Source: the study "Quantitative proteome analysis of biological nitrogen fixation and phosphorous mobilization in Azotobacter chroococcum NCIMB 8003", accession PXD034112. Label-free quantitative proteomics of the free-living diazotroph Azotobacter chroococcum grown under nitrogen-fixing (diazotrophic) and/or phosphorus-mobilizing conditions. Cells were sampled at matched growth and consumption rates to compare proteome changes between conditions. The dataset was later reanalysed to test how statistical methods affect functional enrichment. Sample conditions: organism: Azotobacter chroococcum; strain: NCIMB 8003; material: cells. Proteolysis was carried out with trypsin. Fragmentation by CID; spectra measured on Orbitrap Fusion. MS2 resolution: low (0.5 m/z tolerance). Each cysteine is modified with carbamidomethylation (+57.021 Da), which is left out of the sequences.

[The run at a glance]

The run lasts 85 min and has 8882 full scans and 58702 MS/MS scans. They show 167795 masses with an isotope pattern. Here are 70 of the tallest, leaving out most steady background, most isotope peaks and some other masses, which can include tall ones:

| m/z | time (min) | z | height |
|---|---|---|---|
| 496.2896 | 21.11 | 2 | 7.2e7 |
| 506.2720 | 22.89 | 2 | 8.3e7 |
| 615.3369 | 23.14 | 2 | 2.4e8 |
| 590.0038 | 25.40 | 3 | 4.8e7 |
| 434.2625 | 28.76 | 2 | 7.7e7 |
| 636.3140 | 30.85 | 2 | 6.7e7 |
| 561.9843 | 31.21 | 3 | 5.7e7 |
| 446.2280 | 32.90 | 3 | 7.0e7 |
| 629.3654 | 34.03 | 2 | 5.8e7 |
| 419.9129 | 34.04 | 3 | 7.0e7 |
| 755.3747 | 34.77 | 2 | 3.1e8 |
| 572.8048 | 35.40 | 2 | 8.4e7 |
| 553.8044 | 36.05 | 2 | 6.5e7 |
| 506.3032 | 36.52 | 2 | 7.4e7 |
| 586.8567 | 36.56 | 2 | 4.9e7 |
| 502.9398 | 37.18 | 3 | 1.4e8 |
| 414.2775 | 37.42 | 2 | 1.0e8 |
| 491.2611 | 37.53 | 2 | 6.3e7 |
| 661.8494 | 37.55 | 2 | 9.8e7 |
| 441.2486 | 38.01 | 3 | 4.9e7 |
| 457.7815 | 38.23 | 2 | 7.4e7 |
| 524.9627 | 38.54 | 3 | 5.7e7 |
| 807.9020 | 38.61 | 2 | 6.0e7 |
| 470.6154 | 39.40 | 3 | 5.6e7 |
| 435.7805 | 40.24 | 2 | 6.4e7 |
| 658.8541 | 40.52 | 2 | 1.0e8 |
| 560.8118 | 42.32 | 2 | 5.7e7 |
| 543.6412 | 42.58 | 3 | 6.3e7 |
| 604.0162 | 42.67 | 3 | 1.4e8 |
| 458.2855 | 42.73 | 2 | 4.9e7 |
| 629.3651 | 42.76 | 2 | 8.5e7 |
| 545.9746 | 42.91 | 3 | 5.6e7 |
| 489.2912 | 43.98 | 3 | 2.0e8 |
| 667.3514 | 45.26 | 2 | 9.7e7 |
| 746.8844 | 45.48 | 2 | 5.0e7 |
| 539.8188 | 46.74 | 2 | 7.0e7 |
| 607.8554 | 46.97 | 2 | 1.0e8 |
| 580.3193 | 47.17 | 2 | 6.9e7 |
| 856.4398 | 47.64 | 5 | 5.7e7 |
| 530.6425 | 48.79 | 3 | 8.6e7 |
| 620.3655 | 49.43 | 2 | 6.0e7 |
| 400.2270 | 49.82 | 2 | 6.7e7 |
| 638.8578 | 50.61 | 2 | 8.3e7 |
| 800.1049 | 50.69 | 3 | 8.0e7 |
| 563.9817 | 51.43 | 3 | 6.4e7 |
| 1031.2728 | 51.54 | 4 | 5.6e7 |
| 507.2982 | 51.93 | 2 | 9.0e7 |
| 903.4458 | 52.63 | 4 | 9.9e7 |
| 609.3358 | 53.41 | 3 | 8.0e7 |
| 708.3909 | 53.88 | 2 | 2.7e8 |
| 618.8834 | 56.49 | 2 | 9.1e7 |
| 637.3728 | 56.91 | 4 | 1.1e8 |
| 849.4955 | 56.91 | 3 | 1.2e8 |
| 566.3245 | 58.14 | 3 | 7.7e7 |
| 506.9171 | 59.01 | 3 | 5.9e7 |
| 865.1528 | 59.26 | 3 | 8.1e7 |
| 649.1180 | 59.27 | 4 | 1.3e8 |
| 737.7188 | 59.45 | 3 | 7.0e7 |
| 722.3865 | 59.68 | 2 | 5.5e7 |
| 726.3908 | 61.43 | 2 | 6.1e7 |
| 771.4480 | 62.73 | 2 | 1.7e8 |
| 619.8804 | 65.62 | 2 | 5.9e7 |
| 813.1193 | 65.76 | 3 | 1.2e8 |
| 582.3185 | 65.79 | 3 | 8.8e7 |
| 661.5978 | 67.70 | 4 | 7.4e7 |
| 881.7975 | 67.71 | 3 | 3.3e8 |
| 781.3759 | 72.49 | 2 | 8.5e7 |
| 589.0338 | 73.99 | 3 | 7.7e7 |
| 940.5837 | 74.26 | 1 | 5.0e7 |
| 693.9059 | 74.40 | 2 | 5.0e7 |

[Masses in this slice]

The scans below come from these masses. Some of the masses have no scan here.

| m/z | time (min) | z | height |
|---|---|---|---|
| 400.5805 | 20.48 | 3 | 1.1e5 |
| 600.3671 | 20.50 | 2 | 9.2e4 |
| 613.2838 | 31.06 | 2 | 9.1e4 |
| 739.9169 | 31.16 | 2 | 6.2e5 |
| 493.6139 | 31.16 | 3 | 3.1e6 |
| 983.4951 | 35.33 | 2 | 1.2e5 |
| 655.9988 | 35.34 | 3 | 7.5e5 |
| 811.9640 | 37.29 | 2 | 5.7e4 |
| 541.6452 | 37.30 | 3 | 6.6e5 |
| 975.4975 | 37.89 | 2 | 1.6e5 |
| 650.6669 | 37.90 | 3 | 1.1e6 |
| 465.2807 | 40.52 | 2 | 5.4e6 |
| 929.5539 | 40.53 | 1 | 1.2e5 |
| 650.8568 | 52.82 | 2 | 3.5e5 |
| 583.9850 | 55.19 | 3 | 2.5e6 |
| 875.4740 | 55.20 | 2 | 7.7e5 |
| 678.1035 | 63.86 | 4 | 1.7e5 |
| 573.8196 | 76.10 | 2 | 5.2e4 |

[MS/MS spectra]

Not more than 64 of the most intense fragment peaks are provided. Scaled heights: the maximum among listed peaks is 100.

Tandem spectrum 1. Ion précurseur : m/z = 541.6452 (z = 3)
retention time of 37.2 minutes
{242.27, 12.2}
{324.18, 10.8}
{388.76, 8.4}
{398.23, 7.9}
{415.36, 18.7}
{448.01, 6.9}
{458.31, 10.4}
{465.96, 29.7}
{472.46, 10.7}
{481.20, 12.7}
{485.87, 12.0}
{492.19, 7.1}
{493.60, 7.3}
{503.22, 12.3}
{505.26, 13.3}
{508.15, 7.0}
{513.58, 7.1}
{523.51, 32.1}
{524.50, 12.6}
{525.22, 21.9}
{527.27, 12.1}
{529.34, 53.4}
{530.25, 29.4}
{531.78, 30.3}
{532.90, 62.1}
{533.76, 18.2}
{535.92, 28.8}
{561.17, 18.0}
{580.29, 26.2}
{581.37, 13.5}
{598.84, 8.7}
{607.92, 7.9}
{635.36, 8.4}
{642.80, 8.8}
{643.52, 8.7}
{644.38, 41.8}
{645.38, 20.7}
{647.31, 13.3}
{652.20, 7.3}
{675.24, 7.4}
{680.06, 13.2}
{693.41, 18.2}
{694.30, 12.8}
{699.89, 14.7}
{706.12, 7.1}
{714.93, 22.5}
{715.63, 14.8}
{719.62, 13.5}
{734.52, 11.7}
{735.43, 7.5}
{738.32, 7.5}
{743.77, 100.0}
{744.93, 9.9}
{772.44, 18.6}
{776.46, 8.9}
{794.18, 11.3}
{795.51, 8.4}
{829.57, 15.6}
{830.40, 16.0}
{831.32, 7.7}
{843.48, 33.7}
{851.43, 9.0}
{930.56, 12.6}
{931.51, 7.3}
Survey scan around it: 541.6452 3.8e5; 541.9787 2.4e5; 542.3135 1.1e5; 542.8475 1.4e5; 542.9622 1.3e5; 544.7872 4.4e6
Matched peaks:
m/z 458.31: y4
m/z 529.34: y5
m/z 644.38: y6
m/z 772.44: y7
m/z 829.57: y8
m/z 415.36: y8(2+)
m/z 930.56: y9
m/z 465.96: y9(2+)
m/z 642.80: y13(2+)
m/z 714.93: y15(2+)
m/z 743.77: y16(2+)
m/z 580.29: b7
m/z 693.41: b8
m/z 851.43: b10
m/z 706.12: y15-H2O(2+)
m/z 505.26: b6-H2O
m/z 776.46: b9-H2O
m/z 388.76: b9-H2O(2+)
m/z 535.92: prec-H2O(3+)
m/z 581.37: b7 13C
m/z 645.38: y6 13C
m/z 931.51: y9 13C
Leading candidate: HGGSAIGLTGKDAGLIR (very high, 99%)

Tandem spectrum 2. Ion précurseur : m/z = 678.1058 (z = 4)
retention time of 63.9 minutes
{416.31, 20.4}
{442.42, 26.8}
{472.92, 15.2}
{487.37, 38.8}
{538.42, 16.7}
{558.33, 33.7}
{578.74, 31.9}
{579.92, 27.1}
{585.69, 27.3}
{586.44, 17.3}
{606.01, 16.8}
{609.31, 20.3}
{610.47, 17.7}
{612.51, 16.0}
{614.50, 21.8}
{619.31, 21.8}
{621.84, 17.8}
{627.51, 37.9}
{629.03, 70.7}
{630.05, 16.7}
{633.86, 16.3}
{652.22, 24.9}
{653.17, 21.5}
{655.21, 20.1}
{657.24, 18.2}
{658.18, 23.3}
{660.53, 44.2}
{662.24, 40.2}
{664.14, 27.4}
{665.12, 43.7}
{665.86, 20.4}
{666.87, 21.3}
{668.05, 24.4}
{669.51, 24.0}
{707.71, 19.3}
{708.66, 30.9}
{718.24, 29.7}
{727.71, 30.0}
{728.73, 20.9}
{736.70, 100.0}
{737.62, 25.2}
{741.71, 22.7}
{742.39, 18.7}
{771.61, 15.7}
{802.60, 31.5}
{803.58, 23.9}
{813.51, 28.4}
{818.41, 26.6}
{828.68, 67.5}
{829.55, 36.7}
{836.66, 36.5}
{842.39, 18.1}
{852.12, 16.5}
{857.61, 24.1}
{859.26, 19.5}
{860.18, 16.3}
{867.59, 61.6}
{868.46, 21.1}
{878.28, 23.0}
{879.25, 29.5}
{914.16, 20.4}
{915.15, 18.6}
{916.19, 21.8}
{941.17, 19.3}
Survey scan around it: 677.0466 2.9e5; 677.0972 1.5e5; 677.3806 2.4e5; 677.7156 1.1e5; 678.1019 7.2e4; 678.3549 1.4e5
Matched peaks:
m/z 416.31: y3
m/z 487.37: y4
m/z 558.33: y5
m/z 829.55: y8
m/z 629.03: y12(2+)
m/z 736.70: y15(2+)
m/z 813.51: b8
m/z 941.17: b18(2+)
m/z 538.42: b10(2+) or b5-H2O
Leading candidate: ALNEKGAEFDYGSASARLAEAAAQLR (very high, 99%)

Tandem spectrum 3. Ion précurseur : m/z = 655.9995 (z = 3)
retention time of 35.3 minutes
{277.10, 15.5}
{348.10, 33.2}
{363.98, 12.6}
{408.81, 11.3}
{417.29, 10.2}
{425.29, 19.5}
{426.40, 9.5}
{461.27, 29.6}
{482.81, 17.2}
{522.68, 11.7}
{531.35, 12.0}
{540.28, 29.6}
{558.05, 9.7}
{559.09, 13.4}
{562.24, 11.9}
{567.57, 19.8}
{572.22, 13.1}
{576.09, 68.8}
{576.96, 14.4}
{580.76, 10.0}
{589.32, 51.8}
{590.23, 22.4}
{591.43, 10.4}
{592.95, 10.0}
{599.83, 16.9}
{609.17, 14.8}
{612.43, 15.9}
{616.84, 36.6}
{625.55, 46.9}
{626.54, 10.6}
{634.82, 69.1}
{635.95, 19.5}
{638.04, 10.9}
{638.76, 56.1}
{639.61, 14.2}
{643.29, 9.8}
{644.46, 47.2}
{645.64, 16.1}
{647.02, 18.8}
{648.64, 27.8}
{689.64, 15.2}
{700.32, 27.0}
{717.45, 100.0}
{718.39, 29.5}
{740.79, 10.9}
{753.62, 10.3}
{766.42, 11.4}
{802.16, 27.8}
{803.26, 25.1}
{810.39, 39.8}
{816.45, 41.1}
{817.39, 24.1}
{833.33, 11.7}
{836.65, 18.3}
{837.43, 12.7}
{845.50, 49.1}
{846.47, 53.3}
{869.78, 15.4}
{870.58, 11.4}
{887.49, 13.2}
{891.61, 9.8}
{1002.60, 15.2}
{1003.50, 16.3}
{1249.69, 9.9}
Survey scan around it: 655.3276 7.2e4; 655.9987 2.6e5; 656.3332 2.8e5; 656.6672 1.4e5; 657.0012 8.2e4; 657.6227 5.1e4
Matched peaks:
m/z 348.10: y3
m/z 461.27: y4
m/z 589.32: y5
m/z 717.45: y6
m/z 816.45: y7
m/z 408.81: y7(2+)
m/z 887.49: y8
m/z 1002.60: y9
m/z 766.42: y14(2+)
m/z 802.16: y15(2+)
m/z 845.50: y16(2+)
m/z 277.10: b2
m/z 482.81: b9(2+)
m/z 540.28: b10(2+)
m/z 576.09: b11(2+)
m/z 1249.69: b12
m/z 625.55: b12(2+)
m/z 689.64: b13(2+)
m/z 753.62: b14(2+)
m/z 700.32: y6-NH3
m/z 833.33: b8-H2O
m/z 531.35: b10-H2O(2+)
m/z 590.23: y5 13C
m/z 718.39: y6 13C
m/z 817.39: y7 13C
Leading candidate: M[Oxidation]ESASKSNLDAVQQLNSK (very high, 99%)

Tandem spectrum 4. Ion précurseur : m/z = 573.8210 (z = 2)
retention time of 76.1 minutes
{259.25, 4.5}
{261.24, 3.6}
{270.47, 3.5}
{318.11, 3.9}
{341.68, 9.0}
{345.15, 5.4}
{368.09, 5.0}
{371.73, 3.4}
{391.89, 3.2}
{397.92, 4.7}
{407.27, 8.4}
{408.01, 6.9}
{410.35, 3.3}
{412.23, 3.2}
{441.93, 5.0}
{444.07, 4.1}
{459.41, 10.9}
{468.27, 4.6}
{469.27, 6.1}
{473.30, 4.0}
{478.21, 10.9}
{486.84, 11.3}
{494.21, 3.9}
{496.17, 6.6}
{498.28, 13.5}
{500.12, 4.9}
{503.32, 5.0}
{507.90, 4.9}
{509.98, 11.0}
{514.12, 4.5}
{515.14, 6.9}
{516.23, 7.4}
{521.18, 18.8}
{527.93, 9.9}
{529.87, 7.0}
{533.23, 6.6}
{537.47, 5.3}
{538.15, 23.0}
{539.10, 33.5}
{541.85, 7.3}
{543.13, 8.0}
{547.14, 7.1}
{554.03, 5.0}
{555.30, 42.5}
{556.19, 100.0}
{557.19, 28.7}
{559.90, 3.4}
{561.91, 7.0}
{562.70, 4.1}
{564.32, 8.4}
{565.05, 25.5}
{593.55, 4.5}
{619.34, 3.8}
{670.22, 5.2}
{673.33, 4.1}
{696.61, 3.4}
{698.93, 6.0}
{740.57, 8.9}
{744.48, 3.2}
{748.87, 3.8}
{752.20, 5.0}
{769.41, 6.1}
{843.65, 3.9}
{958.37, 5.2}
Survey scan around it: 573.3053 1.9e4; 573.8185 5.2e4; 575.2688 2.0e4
Matched peaks:
m/z 407.27: y4
m/z 478.21: y5
m/z 469.27: b4
m/z 556.19: b5
m/z 740.57: b7
m/z 565.05: prec-H2O(2+)
m/z 557.19: b5 13C
Leading candidate: NILQSLASMGI (very high, 99%)

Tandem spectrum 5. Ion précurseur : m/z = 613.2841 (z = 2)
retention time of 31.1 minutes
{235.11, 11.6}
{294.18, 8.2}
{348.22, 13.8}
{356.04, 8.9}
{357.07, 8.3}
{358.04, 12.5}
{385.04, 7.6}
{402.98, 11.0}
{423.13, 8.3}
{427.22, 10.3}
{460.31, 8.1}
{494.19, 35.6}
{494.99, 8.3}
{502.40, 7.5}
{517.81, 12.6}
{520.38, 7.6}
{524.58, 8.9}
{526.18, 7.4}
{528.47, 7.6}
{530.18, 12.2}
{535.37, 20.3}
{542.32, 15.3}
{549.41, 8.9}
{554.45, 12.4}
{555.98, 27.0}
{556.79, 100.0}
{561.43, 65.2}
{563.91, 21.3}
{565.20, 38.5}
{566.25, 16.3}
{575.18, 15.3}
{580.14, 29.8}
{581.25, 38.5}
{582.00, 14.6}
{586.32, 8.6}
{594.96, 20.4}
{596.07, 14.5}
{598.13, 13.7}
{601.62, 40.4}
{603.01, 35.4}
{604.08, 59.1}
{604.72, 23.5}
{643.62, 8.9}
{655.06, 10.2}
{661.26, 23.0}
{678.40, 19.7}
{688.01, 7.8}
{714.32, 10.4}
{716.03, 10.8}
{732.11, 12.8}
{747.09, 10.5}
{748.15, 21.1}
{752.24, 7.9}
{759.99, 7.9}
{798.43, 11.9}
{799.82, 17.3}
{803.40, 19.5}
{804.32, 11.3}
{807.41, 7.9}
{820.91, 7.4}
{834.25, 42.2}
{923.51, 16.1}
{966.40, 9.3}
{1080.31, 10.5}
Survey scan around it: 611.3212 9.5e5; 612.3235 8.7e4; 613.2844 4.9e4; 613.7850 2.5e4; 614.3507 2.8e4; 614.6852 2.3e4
Matched peaks:
m/z 294.18: y2
m/z 423.13: y3
m/z 494.19: y4
m/z 565.20: y5
m/z 678.40: y6
m/z 807.41: y7
m/z 535.37: y9(2+)
m/z 563.91: y10(2+)
m/z 661.26: b6
m/z 803.40: b8
m/z 526.18: y9-H2O(2+)
m/z 530.18: b5-H2O
m/z 714.32: b7-H2O
m/z 604.08: prec-H2O(2+)
m/z 566.25: y5 13C
m/z 804.32: b8 13C
Leading candidate: VGM[Oxidation]DELAAEM[Oxidation]K (very high, 99%)

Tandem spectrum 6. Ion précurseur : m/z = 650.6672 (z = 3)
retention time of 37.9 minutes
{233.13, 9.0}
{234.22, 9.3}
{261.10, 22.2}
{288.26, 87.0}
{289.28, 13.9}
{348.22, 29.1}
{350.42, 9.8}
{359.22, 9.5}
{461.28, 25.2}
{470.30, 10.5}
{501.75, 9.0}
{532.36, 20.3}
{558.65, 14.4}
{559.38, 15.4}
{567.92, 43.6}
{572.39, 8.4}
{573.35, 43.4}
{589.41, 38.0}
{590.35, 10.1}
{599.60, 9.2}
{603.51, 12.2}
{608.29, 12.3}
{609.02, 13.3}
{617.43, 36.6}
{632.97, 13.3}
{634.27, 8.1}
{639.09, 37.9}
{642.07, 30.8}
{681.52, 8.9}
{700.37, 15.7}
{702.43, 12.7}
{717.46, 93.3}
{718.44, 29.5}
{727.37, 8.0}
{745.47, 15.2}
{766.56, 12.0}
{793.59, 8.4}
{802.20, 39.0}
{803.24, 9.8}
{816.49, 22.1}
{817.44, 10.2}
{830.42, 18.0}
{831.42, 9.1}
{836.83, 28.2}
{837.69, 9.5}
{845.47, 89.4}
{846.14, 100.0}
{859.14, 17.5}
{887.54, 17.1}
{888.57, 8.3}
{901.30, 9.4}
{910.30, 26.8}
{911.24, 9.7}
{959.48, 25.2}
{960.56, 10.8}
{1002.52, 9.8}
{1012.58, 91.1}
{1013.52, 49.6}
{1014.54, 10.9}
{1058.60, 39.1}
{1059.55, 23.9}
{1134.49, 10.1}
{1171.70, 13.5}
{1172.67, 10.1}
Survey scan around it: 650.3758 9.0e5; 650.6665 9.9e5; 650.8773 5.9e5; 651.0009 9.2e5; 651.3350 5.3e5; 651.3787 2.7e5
Against scan 3, the neutral mass is about 16.00 Da lighter. Shared peaks include that scan's y4, y5, y6, y7, y8, y9, y14(2+) and y16(2+). Shifted by that mass, divided by the ion's charge: scan 3's b2 to 261.10, b10(2+) to 532.36, b11(2+) to 567.92, b12(2+) to 617.43, b13(2+) to 681.52.
Matched peaks:
m/z 234.22: y2
m/z 348.22: y3
m/z 461.28: y4
m/z 589.41: y5
m/z 717.46: y6
m/z 359.22: y6(2+)
m/z 816.49: y7
m/z 887.54: y8
m/z 1002.52: y9
m/z 501.75: y9(2+)
m/z 766.56: y14(2+)
m/z 845.47: y16(2+)
m/z 910.30: y17(2+)
m/z 261.10: b2
m/z 634.27: b6
m/z 532.36: b10(2+)
m/z 1134.49: b11
m/z 567.92: b11(2+)
m/z 617.43: b12(2+)
m/z 681.52: b13(2+)
m/z 745.47: b14(2+)
m/z 859.14: b16(2+)
m/z 700.37: y6-NH3
m/z 608.29: b12-H2O(2+)
m/z 233.13: a2
m/z 802.20: y15(2+) or b15(2+)
m/z 590.35: y5 13C
m/z 718.44: y6 13C
m/z 817.44: y7 13C
m/z 888.57: y8 13C
Leading candidate: MESASKSNLDAVQQLNSK (very high, 99%)

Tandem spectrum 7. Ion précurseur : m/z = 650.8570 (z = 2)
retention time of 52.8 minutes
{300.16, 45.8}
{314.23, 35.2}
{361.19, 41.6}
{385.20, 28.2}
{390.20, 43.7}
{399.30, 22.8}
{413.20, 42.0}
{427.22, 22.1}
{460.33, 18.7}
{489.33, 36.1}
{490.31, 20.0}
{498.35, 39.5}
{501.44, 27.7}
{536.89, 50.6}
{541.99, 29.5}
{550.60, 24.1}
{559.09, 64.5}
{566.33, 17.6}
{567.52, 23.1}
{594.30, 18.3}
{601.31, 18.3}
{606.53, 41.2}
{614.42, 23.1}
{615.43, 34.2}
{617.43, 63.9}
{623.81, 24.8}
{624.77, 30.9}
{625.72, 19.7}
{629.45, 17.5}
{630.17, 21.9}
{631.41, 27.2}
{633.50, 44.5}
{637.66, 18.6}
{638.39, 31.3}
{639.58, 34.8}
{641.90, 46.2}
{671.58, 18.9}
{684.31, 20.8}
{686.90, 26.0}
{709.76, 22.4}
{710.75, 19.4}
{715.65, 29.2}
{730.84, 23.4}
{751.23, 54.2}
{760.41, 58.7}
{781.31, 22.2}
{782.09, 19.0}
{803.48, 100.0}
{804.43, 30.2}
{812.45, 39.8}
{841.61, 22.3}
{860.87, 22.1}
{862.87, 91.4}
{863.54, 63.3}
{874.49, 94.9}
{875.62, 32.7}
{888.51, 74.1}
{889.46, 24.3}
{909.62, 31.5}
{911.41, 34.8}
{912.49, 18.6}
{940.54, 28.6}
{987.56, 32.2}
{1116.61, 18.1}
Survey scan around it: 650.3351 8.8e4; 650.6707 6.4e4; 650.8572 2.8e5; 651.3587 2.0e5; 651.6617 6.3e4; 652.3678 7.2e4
Matched peaks:
m/z 390.20: y3
m/z 489.33: y4
m/z 617.43: y5
m/z 803.48: y6
m/z 874.49: y7
m/z 987.56: y8
m/z 1116.61: y9
m/z 559.09: y9(2+)
m/z 594.30: y10(2+)
m/z 314.23: b3
m/z 427.22: b4
m/z 498.35: b5
m/z 684.31: b6
m/z 812.45: b7
m/z 911.41: b8
m/z 399.30: a4
m/z 641.90: prec-H2O(2+)
m/z 804.43: y6 13C
m/z 875.62: y7 13C
m/z 912.49: b8 13C
Leading candidate: IAEIAWQVNEK (low, 50%); alternatively LAEIAWQVNEK (low, 50%)

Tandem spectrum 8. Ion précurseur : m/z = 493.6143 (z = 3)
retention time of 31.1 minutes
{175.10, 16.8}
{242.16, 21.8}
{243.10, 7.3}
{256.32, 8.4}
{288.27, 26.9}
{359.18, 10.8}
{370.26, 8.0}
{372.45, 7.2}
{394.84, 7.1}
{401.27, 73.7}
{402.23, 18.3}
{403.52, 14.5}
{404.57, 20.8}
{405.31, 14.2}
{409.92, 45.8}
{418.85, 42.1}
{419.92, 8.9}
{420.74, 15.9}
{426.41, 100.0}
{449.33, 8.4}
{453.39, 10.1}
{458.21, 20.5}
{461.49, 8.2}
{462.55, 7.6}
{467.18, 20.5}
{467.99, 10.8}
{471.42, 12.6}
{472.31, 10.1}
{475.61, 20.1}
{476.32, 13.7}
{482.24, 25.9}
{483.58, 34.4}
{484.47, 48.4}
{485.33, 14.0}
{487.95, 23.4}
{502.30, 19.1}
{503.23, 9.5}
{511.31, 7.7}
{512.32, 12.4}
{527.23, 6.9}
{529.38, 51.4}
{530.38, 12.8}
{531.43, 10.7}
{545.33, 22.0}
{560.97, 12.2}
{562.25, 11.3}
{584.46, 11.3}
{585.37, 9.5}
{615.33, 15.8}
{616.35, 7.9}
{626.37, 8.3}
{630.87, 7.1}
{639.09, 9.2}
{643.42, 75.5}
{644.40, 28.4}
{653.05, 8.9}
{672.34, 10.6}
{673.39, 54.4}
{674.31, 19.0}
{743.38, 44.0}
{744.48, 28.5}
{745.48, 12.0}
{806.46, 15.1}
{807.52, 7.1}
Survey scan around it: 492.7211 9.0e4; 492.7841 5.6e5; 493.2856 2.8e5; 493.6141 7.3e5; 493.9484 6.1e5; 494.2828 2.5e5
Matched peaks:
m/z 288.27: y2
m/z 401.27: y3
m/z 529.38: y4
m/z 643.42: y5
m/z 806.46: y6
m/z 560.97: y9(2+)
m/z 639.09: y10(2+)
m/z 426.41: y10(3+)
m/z 359.18: b3
m/z 458.21: b4
m/z 545.33: b5
m/z 673.39: b6
m/z 418.85: b7(2+)
m/z 653.05: b11(2+)
m/z 512.32: y4-NH3
m/z 626.37: y5-NH3
m/z 394.84: y6-H2O(2+)
m/z 527.23: b5-H2O
m/z 409.92: b7-H2O(2+)
m/z 175.10: y1 or a2
m/z 487.95: prec-H2O(3+)
m/z 402.23: y3 13C
m/z 530.38: y4 13C
m/z 644.40: y5 13C
m/z 674.31: b6 13C
m/z 807.52: y6 13C
Leading candidate: SDRVSKYNQLLR (very high, 99%)

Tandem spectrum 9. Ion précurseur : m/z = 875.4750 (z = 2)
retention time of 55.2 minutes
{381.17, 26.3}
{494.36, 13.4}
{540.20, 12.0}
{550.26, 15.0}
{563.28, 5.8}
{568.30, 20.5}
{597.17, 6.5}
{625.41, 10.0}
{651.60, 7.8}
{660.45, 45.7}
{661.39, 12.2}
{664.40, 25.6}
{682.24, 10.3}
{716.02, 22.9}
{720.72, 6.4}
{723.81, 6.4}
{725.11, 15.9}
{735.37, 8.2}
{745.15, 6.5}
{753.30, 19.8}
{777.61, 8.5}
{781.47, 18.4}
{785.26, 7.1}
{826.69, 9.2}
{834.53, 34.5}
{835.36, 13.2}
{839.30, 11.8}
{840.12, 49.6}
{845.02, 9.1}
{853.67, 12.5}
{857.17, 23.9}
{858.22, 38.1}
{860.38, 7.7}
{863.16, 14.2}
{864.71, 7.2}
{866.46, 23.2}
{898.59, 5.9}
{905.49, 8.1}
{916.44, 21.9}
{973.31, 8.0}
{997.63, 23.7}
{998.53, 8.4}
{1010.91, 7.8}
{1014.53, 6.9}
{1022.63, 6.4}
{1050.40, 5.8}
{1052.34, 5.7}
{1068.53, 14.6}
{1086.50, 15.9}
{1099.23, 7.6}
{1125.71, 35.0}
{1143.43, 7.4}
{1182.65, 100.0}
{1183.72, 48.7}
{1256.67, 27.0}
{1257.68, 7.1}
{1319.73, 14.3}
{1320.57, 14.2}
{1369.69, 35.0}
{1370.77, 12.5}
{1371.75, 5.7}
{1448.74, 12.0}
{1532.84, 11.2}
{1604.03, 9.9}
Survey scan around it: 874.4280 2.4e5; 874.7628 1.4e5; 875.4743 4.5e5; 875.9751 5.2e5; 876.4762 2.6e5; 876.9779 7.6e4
Matched peaks:
m/z 381.17: y3
m/z 494.36: y4
m/z 664.40: y6
m/z 777.61: y7
m/z 834.53: y8
m/z 997.63: y9
m/z 1125.71: y11
m/z 1182.65: y12
m/z 1319.73: y13
m/z 660.45: y13(2+)
m/z 1448.74: y14
m/z 725.11: y14(2+)
m/z 781.47: y15(2+)
m/z 568.30: b5
m/z 625.41: b6
m/z 682.24: b7
m/z 753.30: b8
m/z 916.44: b9
m/z 973.31: b10
m/z 1086.50: b11
m/z 1143.43: b12
m/z 1256.67: b13
m/z 1369.69: b14
m/z 1532.84: b15
m/z 716.02: y14-H2O(2+)
m/z 550.26: b5-H2O
m/z 735.37: b8-H2O
m/z 540.20: a5
m/z 597.17: a6
m/z 1068.53: y10 or b11-H2O
m/z 866.46: prec-H2O(2+)
m/z 835.36: y8 13C
m/z 998.53: y9 13C
m/z 1183.72: y12 13C
m/z 1257.68: b13 13C
m/z 1320.57: y13 13C
m/z 1370.77: b14 13C
Leading candidate: TSIEHGGAYGLGLIYAK (very high, 99%)

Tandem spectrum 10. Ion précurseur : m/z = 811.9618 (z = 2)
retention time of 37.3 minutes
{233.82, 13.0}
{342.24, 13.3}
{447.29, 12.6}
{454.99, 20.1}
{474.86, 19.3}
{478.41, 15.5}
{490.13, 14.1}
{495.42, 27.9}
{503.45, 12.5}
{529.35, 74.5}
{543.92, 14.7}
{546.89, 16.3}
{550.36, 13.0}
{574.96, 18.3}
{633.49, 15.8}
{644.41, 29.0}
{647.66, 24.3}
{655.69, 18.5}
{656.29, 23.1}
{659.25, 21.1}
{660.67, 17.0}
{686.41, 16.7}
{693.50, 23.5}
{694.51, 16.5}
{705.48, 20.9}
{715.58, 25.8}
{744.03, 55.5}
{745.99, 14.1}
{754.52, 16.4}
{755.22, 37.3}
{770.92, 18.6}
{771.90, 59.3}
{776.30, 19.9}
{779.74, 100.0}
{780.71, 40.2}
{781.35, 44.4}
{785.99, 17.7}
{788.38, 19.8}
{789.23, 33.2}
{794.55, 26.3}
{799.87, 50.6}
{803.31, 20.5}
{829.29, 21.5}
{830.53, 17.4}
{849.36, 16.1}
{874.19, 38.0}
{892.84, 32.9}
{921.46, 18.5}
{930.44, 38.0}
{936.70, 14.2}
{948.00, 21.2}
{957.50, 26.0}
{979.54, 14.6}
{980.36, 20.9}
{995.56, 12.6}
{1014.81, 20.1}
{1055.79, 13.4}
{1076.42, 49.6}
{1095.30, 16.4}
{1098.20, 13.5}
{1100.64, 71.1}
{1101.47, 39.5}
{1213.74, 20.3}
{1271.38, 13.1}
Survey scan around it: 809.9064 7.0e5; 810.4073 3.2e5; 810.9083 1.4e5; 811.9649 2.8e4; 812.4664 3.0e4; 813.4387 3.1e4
The same neutral mass as scan 1, in a different charge state and at about the same time. Recurring here: scan 1's b8, y5, y6, y8 and y9.
Matched peaks:
m/z 529.35: y5
m/z 644.41: y6
m/z 829.29: y8
m/z 930.44: y9
m/z 1100.64: y11
m/z 1213.74: y12
m/z 686.41: y14(2+)
m/z 693.50: b8
m/z 794.55: b9
m/z 979.54: b11
m/z 754.52: y7-H2O
m/z 776.30: b9-H2O
m/z 495.42: a6
m/z 1101.47: y11 13C
Leading candidate: HGGSAIGLTGKDAGLIR (high, 90%)

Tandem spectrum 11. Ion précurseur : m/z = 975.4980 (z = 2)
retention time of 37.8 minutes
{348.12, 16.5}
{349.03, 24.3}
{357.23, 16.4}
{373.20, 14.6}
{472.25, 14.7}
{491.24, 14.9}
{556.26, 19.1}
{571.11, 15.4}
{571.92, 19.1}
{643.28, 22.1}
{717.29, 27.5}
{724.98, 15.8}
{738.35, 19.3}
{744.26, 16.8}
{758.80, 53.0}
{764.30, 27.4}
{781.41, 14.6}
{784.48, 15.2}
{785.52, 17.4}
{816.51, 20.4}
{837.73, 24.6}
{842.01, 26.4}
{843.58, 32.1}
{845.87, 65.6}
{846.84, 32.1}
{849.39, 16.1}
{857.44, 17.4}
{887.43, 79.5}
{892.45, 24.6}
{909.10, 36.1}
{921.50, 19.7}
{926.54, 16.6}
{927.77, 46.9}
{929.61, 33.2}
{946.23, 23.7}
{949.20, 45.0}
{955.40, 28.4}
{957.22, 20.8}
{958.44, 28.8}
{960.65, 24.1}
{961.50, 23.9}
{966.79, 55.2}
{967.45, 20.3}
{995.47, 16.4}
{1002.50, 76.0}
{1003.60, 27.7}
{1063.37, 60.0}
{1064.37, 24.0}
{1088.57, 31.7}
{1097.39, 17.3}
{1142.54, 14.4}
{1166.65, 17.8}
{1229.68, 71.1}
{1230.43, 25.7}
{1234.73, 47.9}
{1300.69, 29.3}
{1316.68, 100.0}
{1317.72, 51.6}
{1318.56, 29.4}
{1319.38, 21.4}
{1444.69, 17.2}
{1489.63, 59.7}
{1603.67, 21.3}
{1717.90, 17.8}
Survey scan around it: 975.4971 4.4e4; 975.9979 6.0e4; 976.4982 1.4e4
The same neutral mass as scan 6, in a different charge state and at about the same time. Recurring here: that scan's y6, y7, y8, y9 and y16(2+).
Matched peaks:
m/z 717.29: y6
m/z 816.51: y7
m/z 887.43: y8
m/z 1002.50: y9
m/z 1229.68: y11
m/z 1316.68: y12
m/z 1444.69: y13
m/z 845.87: y16(2+)
m/z 1063.37: b10
m/z 1489.63: b14
m/z 348.12: b3 or y3
m/z 966.79: prec-H2O(2+)
m/z 1003.60: y9 13C
m/z 1064.37: b10 13C
m/z 1317.72: y12 13C
Leading candidate: MESASKSNLDAVQQLNSK (very high, 99%)

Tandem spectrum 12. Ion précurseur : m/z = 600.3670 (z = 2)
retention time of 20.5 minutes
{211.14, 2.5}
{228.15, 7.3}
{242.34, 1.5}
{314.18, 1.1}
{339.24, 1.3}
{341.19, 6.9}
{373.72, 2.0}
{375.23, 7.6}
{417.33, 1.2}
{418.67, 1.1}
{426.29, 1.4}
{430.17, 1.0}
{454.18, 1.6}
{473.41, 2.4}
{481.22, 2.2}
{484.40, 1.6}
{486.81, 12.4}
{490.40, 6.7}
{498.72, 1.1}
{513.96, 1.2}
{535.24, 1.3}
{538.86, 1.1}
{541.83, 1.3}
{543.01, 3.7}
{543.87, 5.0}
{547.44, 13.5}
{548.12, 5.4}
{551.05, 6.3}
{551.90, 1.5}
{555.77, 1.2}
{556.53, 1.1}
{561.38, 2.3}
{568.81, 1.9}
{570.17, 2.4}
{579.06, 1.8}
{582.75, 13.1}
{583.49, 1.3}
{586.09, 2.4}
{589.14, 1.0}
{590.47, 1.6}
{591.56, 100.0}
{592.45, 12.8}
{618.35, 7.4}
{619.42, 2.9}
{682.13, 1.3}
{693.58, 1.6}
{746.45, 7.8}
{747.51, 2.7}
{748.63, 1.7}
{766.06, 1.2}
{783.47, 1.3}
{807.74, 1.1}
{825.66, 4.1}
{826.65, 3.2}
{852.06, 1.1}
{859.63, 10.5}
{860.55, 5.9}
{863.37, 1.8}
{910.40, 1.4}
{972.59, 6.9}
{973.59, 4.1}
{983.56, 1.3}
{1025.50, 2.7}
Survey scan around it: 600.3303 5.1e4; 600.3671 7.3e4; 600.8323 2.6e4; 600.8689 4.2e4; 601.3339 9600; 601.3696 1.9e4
Matched peaks:
m/z 375.23: y3
m/z 490.40: y4
m/z 618.35: y5
m/z 746.45: y6
m/z 373.72: y6(2+)
m/z 859.63: y7
m/z 972.59: y8
m/z 486.81: y8(2+)
m/z 551.05: y9(2+)
m/z 228.15: b2
m/z 341.19: b3
m/z 582.75: b5
m/z 825.66: b7
m/z 1025.50: b9
m/z 211.14: b2-NH3
m/z 591.56: prec-H2O(2+)
m/z 619.42: y5 13C
m/z 747.51: y6 13C
m/z 860.55: y7 13C
m/z 973.59: y8 13C
Leading candidate: VQIIKKDAER (very high, 99%)

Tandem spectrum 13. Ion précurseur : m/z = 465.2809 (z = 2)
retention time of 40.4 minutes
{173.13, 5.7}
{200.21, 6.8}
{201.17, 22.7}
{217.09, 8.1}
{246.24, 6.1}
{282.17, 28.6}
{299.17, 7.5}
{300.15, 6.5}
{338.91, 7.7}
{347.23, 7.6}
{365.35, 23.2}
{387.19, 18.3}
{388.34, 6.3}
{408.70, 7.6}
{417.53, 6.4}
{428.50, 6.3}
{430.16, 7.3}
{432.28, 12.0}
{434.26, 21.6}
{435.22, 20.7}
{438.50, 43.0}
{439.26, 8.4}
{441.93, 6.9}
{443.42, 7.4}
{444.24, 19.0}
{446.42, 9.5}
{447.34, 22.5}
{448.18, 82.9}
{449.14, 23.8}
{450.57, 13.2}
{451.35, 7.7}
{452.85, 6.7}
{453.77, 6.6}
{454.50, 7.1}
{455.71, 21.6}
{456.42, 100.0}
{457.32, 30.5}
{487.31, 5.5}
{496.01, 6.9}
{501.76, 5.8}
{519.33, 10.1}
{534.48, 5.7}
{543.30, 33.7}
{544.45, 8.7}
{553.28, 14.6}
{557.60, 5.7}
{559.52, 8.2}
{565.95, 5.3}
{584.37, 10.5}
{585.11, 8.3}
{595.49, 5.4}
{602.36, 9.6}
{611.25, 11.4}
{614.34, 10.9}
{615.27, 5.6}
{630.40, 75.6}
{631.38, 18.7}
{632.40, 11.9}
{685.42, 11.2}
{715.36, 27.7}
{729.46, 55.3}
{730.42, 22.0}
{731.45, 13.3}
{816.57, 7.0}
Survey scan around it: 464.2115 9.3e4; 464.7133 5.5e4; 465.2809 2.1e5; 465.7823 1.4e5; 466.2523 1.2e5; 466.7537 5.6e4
Matched peaks:
m/z 246.24: y2
m/z 543.30: y5
m/z 630.40: y6
m/z 729.46: y7
m/z 365.35: y7(2+)
m/z 816.57: y8
m/z 201.17: b2
m/z 387.19: b4
m/z 282.17: b3-H2O
m/z 553.28: b6-H2O
m/z 173.13: a2
m/z 388.34: b4 13C
m/z 544.45: y5 13C
m/z 631.38: y6 13C
m/z 730.42: y7 13C
Leading candidate: LSVSSPIAR (very high, 99%)

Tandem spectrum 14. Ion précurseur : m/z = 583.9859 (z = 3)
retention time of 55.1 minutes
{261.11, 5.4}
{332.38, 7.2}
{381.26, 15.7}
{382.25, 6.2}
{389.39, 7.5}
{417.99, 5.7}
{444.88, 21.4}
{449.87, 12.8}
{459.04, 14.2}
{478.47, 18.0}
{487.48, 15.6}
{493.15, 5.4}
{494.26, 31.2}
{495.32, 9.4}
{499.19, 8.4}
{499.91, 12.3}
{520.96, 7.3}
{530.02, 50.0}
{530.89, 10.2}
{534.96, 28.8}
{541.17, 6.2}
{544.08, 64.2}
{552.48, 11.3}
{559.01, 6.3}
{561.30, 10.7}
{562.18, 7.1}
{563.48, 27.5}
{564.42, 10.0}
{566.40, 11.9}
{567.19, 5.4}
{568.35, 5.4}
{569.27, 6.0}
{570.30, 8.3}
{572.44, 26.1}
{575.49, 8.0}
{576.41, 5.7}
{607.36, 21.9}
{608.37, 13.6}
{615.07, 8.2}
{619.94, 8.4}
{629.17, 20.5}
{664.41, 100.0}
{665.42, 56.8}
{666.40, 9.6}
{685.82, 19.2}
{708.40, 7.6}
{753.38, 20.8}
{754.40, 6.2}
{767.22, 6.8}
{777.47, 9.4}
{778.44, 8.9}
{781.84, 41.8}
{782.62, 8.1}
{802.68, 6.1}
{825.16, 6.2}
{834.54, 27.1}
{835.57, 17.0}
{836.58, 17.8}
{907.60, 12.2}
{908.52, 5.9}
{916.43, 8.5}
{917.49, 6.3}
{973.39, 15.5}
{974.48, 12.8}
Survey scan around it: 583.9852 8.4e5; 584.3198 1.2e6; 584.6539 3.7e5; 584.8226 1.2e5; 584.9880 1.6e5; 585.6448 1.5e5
The same neutral mass as scan 9, at another charge and at about the same time. The peaks in common include scan 9's b9, b10, y3, y4, y6, y7, y8 and y15(2+).
Matched peaks:
m/z 381.26: y3
m/z 494.26: y4
m/z 607.36: y5
m/z 664.41: y6
m/z 777.47: y7
m/z 389.39: y7(2+)
m/z 834.54: y8
m/z 417.99: y8(2+)
m/z 499.19: y9(2+)
m/z 781.84: y15(2+)
m/z 825.16: y16(2+)
m/z 568.35: b5
m/z 753.38: b8
m/z 916.43: b9
m/z 459.04: b9(2+)
m/z 973.39: b10
m/z 487.48: b10(2+)
m/z 544.08: b11(2+)
m/z 572.44: b12(2+)
m/z 629.17: b13(2+)
m/z 685.82: b14(2+)
m/z 802.68: b16(2+)
m/z 449.87: b9-H2O(2+)
m/z 478.47: b10-H2O(2+)
m/z 619.94: b13-H2O(2+)
m/z 534.96: y10(2+) or b11-H2O(2+)
m/z 563.48: y11(2+) or b12-H2O(2+)
m/z 495.32: y4 13C
m/z 665.42: y6 13C
m/z 754.40: b8 13C
m/z 835.57: y8 13C
m/z 917.49: b9 13C
Leading candidate: TSIEHGGAYGLGLIYAK (very high, 99%)

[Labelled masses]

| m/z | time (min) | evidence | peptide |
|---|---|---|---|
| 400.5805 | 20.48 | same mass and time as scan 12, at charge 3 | VQIIKKDAER |
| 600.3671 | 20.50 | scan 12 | VQIIKKDAER |
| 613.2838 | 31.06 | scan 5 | VGM[Oxidation]DELAAEM[Oxidation]K |
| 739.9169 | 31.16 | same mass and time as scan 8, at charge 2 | SDRVSKYNQLLR |
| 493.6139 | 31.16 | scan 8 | SDRVSKYNQLLR |
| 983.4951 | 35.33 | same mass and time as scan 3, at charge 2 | M[Oxidation]ESASKSNLDAVQQLNSK |
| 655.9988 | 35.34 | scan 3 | M[Oxidation]ESASKSNLDAVQQLNSK |
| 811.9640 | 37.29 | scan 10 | HGGSAIGLTGKDAGLIR |
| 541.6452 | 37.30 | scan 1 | HGGSAIGLTGKDAGLIR |
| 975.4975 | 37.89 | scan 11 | MESASKSNLDAVQQLNSK |
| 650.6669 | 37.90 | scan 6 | MESASKSNLDAVQQLNSK |
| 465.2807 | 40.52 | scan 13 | LSVSSPIAR |
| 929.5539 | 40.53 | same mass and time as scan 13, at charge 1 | LSVSSPIAR |
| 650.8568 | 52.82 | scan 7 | IAEIAWQVNEK (I or L uncertain) |
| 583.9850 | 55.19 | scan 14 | TSIEHGGAYGLGLIYAK |
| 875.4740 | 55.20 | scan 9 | TSIEHGGAYGLGLIYAK |
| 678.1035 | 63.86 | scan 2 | ALNEKGAEFDYGSASARLAEAAAQLR |
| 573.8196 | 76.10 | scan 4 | NILQSLASMGI |